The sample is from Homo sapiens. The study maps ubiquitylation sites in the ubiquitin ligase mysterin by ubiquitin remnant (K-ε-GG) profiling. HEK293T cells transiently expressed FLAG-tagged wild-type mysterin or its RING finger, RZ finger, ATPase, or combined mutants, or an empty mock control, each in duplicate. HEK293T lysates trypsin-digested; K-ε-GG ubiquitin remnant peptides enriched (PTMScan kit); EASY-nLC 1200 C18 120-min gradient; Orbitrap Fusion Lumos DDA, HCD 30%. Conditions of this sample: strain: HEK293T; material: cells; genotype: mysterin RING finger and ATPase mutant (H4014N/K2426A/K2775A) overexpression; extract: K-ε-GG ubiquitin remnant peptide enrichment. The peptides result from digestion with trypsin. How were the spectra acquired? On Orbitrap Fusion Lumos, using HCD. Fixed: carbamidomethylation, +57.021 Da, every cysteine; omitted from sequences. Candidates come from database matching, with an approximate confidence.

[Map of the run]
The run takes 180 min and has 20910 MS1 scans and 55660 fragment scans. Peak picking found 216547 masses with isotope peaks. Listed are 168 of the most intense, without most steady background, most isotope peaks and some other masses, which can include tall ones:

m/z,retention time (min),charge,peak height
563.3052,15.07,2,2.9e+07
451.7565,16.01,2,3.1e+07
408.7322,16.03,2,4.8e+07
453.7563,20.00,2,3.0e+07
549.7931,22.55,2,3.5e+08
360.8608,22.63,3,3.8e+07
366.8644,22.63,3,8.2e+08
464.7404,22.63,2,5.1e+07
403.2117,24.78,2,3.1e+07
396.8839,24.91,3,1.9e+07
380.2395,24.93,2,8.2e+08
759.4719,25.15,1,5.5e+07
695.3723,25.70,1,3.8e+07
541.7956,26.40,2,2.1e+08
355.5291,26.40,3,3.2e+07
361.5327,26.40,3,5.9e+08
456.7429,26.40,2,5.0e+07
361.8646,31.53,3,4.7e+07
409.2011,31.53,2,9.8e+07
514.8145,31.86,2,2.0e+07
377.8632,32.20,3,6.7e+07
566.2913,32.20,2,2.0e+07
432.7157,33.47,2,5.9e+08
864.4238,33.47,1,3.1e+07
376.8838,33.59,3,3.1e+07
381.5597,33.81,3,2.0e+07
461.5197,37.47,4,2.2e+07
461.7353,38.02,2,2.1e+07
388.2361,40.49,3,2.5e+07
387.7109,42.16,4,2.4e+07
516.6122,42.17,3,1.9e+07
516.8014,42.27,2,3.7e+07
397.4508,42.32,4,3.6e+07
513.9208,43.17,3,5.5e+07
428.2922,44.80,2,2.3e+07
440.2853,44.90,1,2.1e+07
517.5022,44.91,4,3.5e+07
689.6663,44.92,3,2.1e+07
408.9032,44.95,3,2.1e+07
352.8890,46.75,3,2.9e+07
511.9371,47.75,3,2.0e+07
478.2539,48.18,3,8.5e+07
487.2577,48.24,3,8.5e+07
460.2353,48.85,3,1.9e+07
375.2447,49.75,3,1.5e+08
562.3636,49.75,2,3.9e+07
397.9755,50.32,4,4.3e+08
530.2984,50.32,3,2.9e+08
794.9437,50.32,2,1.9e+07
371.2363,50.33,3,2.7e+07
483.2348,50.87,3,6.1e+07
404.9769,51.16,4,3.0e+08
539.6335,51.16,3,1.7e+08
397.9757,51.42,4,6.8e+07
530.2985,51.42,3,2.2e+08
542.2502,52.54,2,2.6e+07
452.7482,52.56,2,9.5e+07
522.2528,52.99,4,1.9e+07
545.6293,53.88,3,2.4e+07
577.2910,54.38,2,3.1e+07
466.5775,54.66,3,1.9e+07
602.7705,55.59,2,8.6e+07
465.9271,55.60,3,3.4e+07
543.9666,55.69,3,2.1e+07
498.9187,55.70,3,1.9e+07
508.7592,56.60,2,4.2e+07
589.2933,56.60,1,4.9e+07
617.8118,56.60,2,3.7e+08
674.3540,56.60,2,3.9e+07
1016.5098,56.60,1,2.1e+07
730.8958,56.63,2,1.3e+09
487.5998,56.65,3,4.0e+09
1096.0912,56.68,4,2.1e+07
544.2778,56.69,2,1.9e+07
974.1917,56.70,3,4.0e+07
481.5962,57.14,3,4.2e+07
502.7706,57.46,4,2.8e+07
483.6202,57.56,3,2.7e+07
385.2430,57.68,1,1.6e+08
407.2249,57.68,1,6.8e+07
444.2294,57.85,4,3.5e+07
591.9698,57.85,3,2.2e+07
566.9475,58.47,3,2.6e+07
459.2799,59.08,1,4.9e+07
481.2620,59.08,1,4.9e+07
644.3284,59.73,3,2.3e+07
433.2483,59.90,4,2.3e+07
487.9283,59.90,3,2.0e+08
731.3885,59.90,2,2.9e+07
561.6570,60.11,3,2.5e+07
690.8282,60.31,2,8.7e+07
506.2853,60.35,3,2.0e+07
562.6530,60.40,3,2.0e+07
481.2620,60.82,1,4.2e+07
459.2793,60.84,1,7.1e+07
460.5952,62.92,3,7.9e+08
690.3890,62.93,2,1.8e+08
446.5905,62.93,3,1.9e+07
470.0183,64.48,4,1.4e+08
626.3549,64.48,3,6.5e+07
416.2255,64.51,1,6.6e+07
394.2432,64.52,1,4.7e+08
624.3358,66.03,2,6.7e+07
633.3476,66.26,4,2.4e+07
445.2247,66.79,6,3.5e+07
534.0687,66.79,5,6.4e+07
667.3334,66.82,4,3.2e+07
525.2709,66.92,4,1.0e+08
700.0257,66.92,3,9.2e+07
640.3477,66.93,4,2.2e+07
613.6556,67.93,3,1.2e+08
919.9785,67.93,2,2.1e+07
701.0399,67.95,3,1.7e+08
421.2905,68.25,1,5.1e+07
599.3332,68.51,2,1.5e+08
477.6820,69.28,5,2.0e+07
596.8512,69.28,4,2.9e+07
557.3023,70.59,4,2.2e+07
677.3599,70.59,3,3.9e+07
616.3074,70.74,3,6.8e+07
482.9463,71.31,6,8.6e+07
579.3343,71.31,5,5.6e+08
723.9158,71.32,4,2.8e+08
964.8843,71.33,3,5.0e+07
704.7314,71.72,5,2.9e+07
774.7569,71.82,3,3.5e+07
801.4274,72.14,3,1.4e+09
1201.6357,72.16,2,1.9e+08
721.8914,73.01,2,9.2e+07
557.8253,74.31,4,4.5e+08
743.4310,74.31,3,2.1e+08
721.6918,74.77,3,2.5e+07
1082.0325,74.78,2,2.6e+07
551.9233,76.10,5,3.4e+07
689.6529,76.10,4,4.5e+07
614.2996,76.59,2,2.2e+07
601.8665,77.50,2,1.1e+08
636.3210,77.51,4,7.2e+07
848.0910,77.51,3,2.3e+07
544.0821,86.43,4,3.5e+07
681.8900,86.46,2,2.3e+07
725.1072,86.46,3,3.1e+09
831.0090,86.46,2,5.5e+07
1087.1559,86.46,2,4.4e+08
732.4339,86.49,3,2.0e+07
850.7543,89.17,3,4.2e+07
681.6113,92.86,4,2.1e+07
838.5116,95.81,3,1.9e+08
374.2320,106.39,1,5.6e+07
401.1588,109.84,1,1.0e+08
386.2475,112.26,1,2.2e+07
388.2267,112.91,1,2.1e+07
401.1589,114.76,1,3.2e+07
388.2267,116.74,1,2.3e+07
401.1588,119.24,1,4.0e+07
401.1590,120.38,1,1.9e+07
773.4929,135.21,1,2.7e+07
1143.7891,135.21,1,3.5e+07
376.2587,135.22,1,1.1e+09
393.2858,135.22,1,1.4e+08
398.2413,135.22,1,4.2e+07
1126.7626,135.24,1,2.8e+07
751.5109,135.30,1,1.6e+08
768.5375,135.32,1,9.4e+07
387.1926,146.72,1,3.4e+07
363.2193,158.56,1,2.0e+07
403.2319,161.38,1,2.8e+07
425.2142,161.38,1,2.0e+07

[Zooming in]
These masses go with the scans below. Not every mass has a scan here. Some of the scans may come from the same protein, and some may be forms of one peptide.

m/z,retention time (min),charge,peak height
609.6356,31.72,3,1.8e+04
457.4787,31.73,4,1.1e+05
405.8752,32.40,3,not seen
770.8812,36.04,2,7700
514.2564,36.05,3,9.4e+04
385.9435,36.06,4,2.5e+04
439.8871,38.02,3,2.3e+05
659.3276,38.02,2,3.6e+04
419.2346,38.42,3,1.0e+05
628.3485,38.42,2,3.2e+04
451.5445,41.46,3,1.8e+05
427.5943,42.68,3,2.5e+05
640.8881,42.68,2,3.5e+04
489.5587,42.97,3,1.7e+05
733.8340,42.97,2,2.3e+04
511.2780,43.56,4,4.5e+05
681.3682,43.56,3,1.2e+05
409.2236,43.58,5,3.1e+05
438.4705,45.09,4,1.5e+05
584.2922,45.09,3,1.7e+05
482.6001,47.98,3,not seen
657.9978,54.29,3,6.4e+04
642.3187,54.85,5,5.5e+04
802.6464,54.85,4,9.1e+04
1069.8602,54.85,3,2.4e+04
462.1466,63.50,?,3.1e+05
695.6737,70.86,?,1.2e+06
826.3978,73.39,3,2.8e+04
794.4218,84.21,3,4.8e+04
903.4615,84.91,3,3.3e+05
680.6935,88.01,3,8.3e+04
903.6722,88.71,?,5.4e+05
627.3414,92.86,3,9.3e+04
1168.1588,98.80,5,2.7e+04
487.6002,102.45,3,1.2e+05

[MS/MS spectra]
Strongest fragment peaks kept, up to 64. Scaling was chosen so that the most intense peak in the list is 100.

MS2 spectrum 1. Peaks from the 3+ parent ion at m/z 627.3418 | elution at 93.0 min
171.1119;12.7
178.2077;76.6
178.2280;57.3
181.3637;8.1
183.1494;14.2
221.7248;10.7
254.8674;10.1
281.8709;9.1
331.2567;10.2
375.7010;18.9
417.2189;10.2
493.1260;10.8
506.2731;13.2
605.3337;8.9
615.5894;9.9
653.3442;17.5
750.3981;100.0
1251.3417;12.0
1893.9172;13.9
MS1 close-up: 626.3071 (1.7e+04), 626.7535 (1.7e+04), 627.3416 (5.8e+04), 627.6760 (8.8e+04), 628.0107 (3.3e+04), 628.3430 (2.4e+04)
Proposed peptides:
- VALK(gg)LDQTFPFSLMR (90%)
From: Rhomboid domain-containing protein 2 (RHBDD2, Q6NTF9)
Fragment annotation: y6 750.3981, y6++ 375.7010, y5 653.3442, y4 506.2731, b2 171.1119, b10-H2O++ 605.3337

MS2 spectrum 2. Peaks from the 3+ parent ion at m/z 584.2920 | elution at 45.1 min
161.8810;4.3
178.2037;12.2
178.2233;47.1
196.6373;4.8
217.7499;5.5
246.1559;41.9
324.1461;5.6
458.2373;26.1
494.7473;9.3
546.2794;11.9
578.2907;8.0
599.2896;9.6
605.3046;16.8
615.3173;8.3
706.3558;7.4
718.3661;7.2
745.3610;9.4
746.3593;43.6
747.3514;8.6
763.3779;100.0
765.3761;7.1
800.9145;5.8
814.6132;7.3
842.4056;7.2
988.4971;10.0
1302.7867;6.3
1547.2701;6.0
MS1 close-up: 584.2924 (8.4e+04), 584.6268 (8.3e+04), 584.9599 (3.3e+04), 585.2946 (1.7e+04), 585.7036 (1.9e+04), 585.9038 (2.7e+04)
Proposed peptides:
- RQQEGFK(gg)GTFPDAR (99%)
From: Non-POU domain-containing octamer-binding protein (NONO, Q15233)
Fragment annotation: y7 763.3779, b6 746.3593, y2 246.1559, y4 458.2373, y5 605.3046, b7 988.4971, b5 599.2896, y7-H2O 745.3610, b7++ 494.7473, precursor-H2O+++ 578.2907, y6 706.3558, a6 718.3661

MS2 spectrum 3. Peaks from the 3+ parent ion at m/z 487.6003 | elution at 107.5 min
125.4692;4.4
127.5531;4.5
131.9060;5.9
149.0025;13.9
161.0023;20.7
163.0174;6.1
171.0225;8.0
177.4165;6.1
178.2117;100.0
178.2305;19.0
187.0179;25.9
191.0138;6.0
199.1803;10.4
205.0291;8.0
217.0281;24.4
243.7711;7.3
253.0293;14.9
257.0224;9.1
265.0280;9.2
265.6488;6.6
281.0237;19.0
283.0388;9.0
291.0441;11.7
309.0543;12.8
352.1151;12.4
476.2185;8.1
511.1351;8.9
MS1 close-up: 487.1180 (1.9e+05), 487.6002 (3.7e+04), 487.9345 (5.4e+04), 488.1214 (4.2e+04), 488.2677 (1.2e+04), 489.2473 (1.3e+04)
Proposed peptides: no confident match

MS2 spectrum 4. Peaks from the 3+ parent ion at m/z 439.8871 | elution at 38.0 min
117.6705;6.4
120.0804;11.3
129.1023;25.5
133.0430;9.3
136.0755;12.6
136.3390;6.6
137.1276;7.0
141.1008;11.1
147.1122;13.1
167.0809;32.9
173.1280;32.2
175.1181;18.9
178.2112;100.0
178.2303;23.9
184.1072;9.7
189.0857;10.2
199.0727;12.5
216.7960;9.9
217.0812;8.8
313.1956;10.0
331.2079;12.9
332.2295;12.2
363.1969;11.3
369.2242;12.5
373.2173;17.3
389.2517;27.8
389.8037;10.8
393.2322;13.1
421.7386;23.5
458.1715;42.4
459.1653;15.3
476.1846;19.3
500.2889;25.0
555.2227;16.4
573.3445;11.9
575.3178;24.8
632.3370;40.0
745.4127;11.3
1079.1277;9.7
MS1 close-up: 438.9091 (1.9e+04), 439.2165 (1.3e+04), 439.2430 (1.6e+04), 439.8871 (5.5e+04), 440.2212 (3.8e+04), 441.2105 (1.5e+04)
Proposed peptides:
- QMSEPLDQK(gg)K (98%)
From: Peroxisomal ATPase PEX1 (PEX1, O43933)
Fragment annotation: b4-H2O 458.1715, y4 632.3370, y2 389.2517, y1-H2O 129.1023, y3-NH3 500.2889, y6++ 421.7386, b4 476.1846, y5++ 373.2173, b5-H2O 555.2227, y1 147.1122, y5 745.4127

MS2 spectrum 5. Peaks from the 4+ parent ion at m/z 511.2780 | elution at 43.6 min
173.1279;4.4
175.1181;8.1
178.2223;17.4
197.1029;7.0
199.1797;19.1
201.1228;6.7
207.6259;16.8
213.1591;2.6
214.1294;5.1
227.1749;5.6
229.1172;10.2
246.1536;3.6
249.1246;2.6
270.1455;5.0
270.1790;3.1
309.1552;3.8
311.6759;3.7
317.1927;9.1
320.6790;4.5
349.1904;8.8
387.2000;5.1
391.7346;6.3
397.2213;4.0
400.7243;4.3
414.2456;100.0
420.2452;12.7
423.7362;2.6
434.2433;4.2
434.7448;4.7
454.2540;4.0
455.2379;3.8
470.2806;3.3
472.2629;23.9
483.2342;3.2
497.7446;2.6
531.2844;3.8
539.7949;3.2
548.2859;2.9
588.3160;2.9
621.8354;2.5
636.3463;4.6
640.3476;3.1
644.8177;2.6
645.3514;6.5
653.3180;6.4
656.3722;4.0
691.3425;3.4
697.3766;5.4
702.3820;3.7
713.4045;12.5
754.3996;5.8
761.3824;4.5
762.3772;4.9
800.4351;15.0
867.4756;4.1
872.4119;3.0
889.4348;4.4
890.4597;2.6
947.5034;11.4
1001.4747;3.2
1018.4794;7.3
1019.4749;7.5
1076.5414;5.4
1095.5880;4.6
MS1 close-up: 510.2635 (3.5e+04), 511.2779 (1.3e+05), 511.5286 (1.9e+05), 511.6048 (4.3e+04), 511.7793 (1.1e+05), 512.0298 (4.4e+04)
Proposed peptides:
- GRPSGK(gg)GIVEFSGK(gg)PAAR (90%)
From: Non-POU domain-containing octamer-binding protein (NONO, Q15233)
Fragment annotation: y4 414.2456, y4++ 207.6259, y7 800.4351, y6 713.4045, y8 947.5034, int. VE 229.1172, y3 317.1927, b6++ 349.1904, y1 175.1181, b2-NH3 197.1029, int. VE-CO 201.1228, b7 754.3996, b6 697.3766, y9 1076.5414, b2 214.1294, int. SGK(gg) 387.2000, b8++ M+1 434.7448, y11-NH3++ 636.3463, b10 1095.5880, y7++ 400.7243, b8++ 434.2433, b8 867.4756, y5 656.3722, y4-NH3 397.2213, b5 455.2379, y2 246.1536, b10-NH3++ 539.7949, int. GIV 270.1790, y10++ 588.3160, b16-NH3++ 890.4597, int. IV 213.1591, b11++ 621.8354

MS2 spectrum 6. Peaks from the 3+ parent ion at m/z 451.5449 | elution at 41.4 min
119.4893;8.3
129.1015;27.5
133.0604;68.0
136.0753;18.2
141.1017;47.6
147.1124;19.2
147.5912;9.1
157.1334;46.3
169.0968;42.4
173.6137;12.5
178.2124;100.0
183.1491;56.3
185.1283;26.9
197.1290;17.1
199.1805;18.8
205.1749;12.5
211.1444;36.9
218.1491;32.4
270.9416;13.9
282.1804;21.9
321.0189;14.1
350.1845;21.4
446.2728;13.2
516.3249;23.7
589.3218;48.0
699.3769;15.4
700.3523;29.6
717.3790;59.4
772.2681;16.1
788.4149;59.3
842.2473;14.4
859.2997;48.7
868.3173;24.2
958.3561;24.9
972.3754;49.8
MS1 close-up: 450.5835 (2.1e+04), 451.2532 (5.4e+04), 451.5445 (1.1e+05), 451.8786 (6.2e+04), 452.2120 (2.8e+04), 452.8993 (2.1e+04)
Proposed peptides: none found

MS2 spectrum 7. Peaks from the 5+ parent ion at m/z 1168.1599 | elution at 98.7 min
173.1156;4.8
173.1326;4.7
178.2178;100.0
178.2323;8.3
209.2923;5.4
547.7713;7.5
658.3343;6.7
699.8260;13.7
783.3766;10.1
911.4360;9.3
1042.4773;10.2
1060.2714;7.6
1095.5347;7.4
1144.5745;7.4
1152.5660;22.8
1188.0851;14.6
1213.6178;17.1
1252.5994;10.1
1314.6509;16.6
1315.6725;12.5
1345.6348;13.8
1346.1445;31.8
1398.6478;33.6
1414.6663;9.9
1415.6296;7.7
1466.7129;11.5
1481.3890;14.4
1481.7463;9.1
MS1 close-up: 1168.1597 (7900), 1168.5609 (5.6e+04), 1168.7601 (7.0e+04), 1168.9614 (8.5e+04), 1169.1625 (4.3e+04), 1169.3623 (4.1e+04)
Proposed peptides: no confident match

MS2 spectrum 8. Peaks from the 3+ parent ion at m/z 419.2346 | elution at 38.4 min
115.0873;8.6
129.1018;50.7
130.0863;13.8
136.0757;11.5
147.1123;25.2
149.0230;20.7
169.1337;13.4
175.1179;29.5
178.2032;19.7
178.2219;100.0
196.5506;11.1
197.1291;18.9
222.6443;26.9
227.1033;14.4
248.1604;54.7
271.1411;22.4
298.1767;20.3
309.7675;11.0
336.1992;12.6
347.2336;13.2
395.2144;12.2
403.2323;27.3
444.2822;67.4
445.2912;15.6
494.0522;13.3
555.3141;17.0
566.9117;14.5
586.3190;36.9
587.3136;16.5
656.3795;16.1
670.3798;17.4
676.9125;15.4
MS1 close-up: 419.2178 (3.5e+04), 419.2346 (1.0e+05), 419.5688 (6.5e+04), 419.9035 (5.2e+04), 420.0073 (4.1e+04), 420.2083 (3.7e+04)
Proposed peptides:
- LK(gg)ETPEPVTK (99%)
From: Uncharacterized protein C3orf38 (C3orf38, Q5JPI3)
Fragment annotation: y4 444.2822, y2 248.1604, y1-H2O 129.1018, b4 586.3190, y4++ 222.6443, y1 147.1123, int. PVT 298.1767, y6 670.3798, y5-H2O 555.3141, y1-NH3 130.0863

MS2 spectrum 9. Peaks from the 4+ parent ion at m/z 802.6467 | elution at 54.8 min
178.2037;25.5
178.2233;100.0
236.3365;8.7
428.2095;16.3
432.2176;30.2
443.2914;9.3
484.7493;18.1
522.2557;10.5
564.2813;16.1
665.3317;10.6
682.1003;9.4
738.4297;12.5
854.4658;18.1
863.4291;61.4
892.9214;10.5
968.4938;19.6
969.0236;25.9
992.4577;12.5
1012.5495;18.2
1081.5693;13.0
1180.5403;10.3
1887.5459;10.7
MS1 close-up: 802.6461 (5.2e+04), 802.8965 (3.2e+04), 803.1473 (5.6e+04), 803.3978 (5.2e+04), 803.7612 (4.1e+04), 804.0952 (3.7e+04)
Proposed peptides:
- KTHTCQVIIENVSK(gg)STSTSEPTTGCSLK (90%)
From: Zinc finger protein 280C (ZNF280C, Q8ND82)
Fragment annotation: y8 863.4291, y8++ 432.2176, b8 968.4938, b8++ 484.7493, b7++ 428.2095, y5 564.2813, b9 1081.5693, y9 992.4577, y6 665.3317, y16++ 892.9214, y11 1180.5403

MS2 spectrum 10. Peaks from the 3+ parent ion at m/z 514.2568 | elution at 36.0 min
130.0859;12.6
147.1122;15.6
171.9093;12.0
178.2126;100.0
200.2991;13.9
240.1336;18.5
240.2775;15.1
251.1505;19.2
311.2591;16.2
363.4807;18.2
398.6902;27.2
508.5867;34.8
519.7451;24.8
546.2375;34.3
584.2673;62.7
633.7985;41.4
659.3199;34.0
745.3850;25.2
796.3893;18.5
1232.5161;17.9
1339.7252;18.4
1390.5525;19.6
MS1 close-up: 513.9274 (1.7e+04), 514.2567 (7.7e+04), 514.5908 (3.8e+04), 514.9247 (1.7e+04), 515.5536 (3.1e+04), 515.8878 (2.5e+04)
Proposed peptides:
- RMEELHNQEVQK (99%)
From: Non-POU domain-containing octamer-binding protein (NONO, Q15233)
Fragment annotation: b9++ 584.2673, b10++ 633.7985, precursor-NH3+++ 508.5867, b4 546.2375, b5 659.3199, b6++ 398.6902, y6 745.3850, b8++ 519.7451, int. LH 251.1505, b6 796.3893, y1 147.1122, y1-NH3 130.0859

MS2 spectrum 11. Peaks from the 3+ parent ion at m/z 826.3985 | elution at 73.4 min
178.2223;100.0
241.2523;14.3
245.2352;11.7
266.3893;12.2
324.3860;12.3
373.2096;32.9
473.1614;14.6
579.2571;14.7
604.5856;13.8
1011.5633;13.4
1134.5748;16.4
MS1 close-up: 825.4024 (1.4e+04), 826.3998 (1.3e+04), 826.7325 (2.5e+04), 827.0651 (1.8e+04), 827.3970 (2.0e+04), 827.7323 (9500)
Proposed peptides:
- GGK(gg)FHMVDGNVSGEFTDLVPEK (60%)
From: Activator of 90 kDa heat shock protein ATPase homolog 1 (AHSA1, O95433), if the peptide is right
Fragment annotation: y3 373.2096, y10 1134.5748, b10++ 579.2571

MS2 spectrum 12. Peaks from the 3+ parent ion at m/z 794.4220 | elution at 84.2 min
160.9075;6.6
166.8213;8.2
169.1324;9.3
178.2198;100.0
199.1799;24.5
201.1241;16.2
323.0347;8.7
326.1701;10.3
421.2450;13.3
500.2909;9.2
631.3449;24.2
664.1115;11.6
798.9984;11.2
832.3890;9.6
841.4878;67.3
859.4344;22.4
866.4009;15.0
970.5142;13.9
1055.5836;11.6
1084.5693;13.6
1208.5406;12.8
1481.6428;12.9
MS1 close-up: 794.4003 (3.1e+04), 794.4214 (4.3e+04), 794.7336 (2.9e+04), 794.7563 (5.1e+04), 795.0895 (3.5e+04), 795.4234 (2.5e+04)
Proposed peptides:
- DLSK(gg)VAMPVELNEPLNTLQR (90%)
From: Oxysterol-binding protein-related protein 3 (OSBPL3, Q9H4L5)
Fragment annotation: y7 841.4878, y5 631.3449, b7 859.4344, a2 201.1241, y8 970.5142, y9 1084.5693, y7++ 421.2450, int. PVE 326.1701, y4-NH3 500.2909

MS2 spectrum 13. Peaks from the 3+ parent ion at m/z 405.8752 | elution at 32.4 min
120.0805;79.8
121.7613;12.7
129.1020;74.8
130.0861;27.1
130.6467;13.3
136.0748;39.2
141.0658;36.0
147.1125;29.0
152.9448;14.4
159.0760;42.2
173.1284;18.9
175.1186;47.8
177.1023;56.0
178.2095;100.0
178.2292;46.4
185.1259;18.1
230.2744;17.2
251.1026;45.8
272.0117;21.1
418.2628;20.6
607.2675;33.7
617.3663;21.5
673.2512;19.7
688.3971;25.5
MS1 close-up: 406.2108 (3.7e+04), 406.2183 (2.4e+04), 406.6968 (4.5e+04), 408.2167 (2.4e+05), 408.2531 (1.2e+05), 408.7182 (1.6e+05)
Proposed peptides: unassigned

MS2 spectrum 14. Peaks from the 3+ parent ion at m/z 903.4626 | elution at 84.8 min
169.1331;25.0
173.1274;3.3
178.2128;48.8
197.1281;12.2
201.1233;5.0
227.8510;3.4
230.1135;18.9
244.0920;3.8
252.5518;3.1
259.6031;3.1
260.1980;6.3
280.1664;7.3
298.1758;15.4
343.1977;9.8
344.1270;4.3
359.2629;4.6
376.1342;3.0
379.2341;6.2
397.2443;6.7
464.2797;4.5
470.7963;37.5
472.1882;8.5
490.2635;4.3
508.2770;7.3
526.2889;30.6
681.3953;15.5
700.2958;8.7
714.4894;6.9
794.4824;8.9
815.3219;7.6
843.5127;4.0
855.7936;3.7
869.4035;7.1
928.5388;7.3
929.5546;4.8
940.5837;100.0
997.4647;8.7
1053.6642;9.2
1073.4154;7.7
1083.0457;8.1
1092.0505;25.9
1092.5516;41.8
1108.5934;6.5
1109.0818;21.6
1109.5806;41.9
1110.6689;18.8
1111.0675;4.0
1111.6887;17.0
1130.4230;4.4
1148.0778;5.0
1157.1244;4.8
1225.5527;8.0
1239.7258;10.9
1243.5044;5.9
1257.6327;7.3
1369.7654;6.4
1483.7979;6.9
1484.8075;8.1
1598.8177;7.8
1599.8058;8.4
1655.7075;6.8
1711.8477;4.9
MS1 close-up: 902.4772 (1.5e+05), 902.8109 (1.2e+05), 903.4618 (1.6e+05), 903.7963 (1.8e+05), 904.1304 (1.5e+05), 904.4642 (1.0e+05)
Proposed peptides:
- PVTVEPMDQLDDEEGLPEK(gg)LVIK (99%)
From: Non-POU domain-containing octamer-binding protein (NONO, Q15233)
Fragment annotation: y7 940.5837, b10-H2O 1092.5516, y7++ 470.7963, b5 526.2889, y18++ 1092.0505, a2 169.1331, y9 1110.6689, int. PEK(gg)LV 681.3953, b3 298.1758, b2 197.1281, y10 1239.7258, y8 1053.6642, b9 997.4647, int. PMDQLD 700.2958, int. PMDQ 472.1882, y18-H2O++ 1083.0457, y12 M+1 1484.8075, y13 1598.8177, b3-H2O 280.1664, b5-H2O 508.2770, b8 869.4035, y5 714.4894, y12 1483.7979, b15 1655.7075, b4 397.2443, y2 260.1980, b4-H2O 379.2341, int. VT 201.1233, y3 359.2629, int. PMD 344.1270, int. DQ 244.0920, int. VT-CO 173.1274

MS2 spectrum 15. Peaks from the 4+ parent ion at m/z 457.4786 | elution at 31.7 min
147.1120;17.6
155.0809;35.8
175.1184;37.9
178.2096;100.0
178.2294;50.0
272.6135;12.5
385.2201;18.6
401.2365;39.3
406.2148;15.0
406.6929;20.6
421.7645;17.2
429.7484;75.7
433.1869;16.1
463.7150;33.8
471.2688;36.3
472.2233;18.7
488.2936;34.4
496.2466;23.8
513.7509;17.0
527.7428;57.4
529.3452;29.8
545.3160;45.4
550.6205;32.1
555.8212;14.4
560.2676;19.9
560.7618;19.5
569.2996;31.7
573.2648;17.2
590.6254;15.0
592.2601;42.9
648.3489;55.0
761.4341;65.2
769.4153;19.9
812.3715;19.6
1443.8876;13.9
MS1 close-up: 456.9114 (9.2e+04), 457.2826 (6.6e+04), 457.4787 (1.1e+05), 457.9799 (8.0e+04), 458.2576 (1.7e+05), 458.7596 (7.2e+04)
Proposed peptides:
- RM(ox)EELHNQEVQK(gg)R (99%)
From: Non-POU domain-containing octamer-binding protein (NONO, Q15233)
Fragment annotation: b8++ 527.7428, y3 545.3160, b9++ 592.2601, y1 175.1184, b7++ 463.7150, b6++ 406.6929, b6 812.3715, b3 433.1869, b4-H2O++ 272.6135

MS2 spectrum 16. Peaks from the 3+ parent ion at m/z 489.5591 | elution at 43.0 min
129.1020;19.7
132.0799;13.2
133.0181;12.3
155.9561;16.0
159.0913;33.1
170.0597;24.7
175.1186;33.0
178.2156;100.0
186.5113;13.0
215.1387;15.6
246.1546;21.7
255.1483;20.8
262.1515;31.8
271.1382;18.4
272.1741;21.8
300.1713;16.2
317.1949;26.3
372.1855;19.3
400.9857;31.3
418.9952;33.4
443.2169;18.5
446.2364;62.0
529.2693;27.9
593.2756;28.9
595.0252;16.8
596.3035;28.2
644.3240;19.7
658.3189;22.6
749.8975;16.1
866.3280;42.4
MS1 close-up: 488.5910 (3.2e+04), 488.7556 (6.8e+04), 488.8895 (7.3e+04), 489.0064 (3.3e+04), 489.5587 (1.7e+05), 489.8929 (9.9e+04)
Proposed peptides:
- EK(gg)LEMEM(ox)EAAR (95%)
From: Non-POU domain-containing octamer-binding protein (NONO, Q15233)
Fragment annotation: y4 446.2364, y1 175.1186, y5 593.2756, b4-H2O 596.3035, y5-CH4SO 529.2693, y3 317.1949, y6-CH4SO 658.3189, y2 246.1546, b2 372.1855, y3-NH3 300.1713

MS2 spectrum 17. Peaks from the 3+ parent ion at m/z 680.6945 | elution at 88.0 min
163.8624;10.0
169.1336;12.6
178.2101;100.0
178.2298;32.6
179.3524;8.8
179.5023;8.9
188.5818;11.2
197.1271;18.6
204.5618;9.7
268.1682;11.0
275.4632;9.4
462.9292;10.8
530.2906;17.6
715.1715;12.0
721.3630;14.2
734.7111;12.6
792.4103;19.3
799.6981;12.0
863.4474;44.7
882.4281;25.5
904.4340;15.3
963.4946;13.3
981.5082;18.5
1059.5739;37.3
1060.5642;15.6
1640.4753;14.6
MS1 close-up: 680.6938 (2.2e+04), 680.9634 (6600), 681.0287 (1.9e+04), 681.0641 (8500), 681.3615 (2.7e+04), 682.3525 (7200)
Proposed peptides:
- LK(gg)YFDTVPVAAAMCVLK (90%)
From: Splicing factor 3B subunit 3 (SF3B3, Q15393)
Fragment annotation: y8 863.4474, y10 1059.5739, b6 882.4281, y7 792.4103, b7 981.5082, y10++ 530.2906, b8-H2O 1060.5642, y6 721.3630, b7-H2O 963.4946

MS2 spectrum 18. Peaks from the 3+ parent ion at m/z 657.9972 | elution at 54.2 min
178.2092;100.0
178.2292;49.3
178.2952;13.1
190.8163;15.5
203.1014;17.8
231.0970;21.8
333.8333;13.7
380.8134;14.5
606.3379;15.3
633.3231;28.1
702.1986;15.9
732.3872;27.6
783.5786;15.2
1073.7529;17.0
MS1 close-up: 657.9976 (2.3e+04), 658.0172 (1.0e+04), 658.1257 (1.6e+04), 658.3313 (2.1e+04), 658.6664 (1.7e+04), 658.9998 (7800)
Proposed peptides:
- TEDIHLFQQQVK(gg)EDK (55%)
From: Uncharacterized protein C3orf38 (C3orf38, Q5JPI3), if the peptide is right
Fragment annotation: y4 633.3231, y5 732.3872, b2 231.0970, a2 203.1014

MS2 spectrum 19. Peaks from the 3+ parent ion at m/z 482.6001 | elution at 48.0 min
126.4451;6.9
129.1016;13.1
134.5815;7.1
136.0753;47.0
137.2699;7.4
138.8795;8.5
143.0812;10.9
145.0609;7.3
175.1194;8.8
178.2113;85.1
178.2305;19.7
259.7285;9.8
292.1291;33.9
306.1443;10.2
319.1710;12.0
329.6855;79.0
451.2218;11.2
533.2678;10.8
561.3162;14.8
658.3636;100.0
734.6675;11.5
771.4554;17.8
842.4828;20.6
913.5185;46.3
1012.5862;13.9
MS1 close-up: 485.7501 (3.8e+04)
Proposed peptides:
- AAYQVAALPK(gg)GSR (99%)
From: 2-iminobutanoate/2-iminopropanoate deaminase (RIDA, P52758)
Fragment annotation: y5 658.3636, y5++ 329.6855, Imm-Y 136.0753, y8 913.5185, int. YQ 292.1291, y7 842.4828, y6 771.4554, y4 561.3162, y9 1012.5862, y3 319.1710, b2 143.0812, b5 533.2678, b3 306.1443, y1 175.1194, int. GS 145.0609

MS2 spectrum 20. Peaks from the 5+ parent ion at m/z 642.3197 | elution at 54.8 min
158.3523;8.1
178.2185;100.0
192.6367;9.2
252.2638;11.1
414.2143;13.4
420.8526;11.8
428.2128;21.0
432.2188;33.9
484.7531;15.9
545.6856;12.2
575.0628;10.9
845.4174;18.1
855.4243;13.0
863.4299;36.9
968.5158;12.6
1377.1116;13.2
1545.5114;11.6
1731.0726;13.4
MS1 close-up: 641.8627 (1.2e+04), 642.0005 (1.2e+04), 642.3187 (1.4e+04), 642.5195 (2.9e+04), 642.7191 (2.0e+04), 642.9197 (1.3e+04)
Same neutral mass as scan 9, at another charge and at about the same time. The peaks in common include that scan's b7++, b8++, y8 and y8++.
Proposed peptides:
- KTHTCQVIIENVSK(gg)STSTSEPTTGCSLK (60%)
From: Zinc finger protein 280C (ZNF280C, Q8ND82), if the peptide is right
Fragment annotation: y8 863.4299, y8++ 432.2188, b7++ 428.2128, y8-H2O 845.4174, b8++ 484.7531, b7 855.4243

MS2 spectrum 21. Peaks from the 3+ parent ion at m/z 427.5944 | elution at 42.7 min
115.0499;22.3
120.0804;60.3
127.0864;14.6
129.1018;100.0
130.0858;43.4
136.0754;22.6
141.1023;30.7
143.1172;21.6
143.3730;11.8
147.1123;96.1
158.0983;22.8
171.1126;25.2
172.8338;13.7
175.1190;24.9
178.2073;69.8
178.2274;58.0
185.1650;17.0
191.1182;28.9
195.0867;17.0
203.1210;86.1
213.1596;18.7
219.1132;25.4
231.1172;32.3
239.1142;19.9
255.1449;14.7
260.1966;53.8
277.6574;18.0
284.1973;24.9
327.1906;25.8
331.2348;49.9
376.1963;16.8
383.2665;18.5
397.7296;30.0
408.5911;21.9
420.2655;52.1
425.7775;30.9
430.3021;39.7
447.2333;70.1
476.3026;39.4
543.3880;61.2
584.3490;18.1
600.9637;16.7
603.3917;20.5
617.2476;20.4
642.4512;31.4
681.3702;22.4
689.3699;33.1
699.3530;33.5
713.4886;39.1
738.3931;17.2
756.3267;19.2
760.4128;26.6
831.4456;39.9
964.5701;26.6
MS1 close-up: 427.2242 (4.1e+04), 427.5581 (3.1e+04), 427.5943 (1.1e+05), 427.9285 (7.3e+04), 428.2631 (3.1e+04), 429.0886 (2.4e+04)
Proposed peptides:
- SK(gg)THAVLVALK (99%)
From: Proteasome subunit alpha type-1 (PSMA1, P25786)
Fragment annotation: y1-H2O 129.1018, y1 147.1123, y5 543.3880, y2 260.1966, y3 331.2348, y1-NH3 130.0858, y4 430.3021, y9++ 476.3026, y7 713.4886, y6 642.4512, y8++ 425.7775, int. AVL 284.1973, int. AVLV 383.2665, b6 738.3931

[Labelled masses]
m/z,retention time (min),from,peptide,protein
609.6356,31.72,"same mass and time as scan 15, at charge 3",RM(ox)EELHNQEVQK(gg)R,NONO
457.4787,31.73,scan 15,RM(ox)EELHNQEVQK(gg)R,NONO
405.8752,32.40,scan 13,no label,-
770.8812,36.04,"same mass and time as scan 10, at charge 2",RMEELHNQEVQK,NONO
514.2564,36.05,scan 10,RMEELHNQEVQK,NONO
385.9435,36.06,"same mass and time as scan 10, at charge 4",RMEELHNQEVQK,NONO
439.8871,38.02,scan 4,QMSEPLDQK(gg)K,PEX1
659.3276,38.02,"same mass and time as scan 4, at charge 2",QMSEPLDQK(gg)K,PEX1
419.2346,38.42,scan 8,LK(gg)ETPEPVTK,C3orf38
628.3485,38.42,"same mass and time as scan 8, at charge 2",LK(gg)ETPEPVTK,C3orf38
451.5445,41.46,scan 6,no label,-
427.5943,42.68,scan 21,SK(gg)THAVLVALK,PSMA1
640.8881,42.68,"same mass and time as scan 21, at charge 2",SK(gg)THAVLVALK,PSMA1
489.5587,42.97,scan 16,EK(gg)LEMEM(ox)EAAR,NONO
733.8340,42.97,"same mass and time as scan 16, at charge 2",EK(gg)LEMEM(ox)EAAR,NONO
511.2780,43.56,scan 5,GRPSGK(gg)GIVEFSGK(gg)PAAR,NONO
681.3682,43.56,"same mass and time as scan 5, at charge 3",GRPSGK(gg)GIVEFSGK(gg)PAAR,NONO
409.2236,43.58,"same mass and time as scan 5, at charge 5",GRPSGK(gg)GIVEFSGK(gg)PAAR,NONO
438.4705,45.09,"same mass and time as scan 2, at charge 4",RQQEGFK(gg)GTFPDAR,NONO
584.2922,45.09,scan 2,RQQEGFK(gg)GTFPDAR,NONO
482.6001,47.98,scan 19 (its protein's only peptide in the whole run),AAYQVAALPK(gg)GSR,RIDA (rests on one peptide)
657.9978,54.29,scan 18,TEDIHLFQQQVK(gg)EDK (uncertain),"C3orf38, if the peptide is right"
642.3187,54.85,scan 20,KTHTCQVIIENVSK(gg)STSTSEPTTGCSLK (uncertain),"ZNF280C, if the peptide is right"
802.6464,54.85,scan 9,KTHTCQVIIENVSK(gg)STSTSEPTTGCSLK,ZNF280C
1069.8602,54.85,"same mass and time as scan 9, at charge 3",KTHTCQVIIENVSK(gg)STSTSEPTTGCSLK,ZNF280C
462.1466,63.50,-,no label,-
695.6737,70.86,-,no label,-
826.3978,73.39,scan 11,GGK(gg)FHMVDGNVSGEFTDLVPEK (uncertain),"AHSA1, if the peptide is right"
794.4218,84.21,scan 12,DLSK(gg)VAMPVELNEPLNTLQR,OSBPL3
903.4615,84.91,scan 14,PVTVEPMDQLDDEEGLPEK(gg)LVIK,NONO
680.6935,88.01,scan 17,LK(gg)YFDTVPVAAAMCVLK,SF3B3
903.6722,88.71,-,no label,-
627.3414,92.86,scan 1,VALK(gg)LDQTFPFSLMR,RHBDD2
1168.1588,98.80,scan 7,no label,-
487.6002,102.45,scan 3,no label,-

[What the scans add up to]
- Scans 2, 5, 10, 14, 15 and 16: 6 peptides of Non-POU domain-containing octamer-binding protein (NONO, Q15233). These scans cover residues 185-202, 221-243, 294-304, 325-337 and 365-378 of its 471 residues.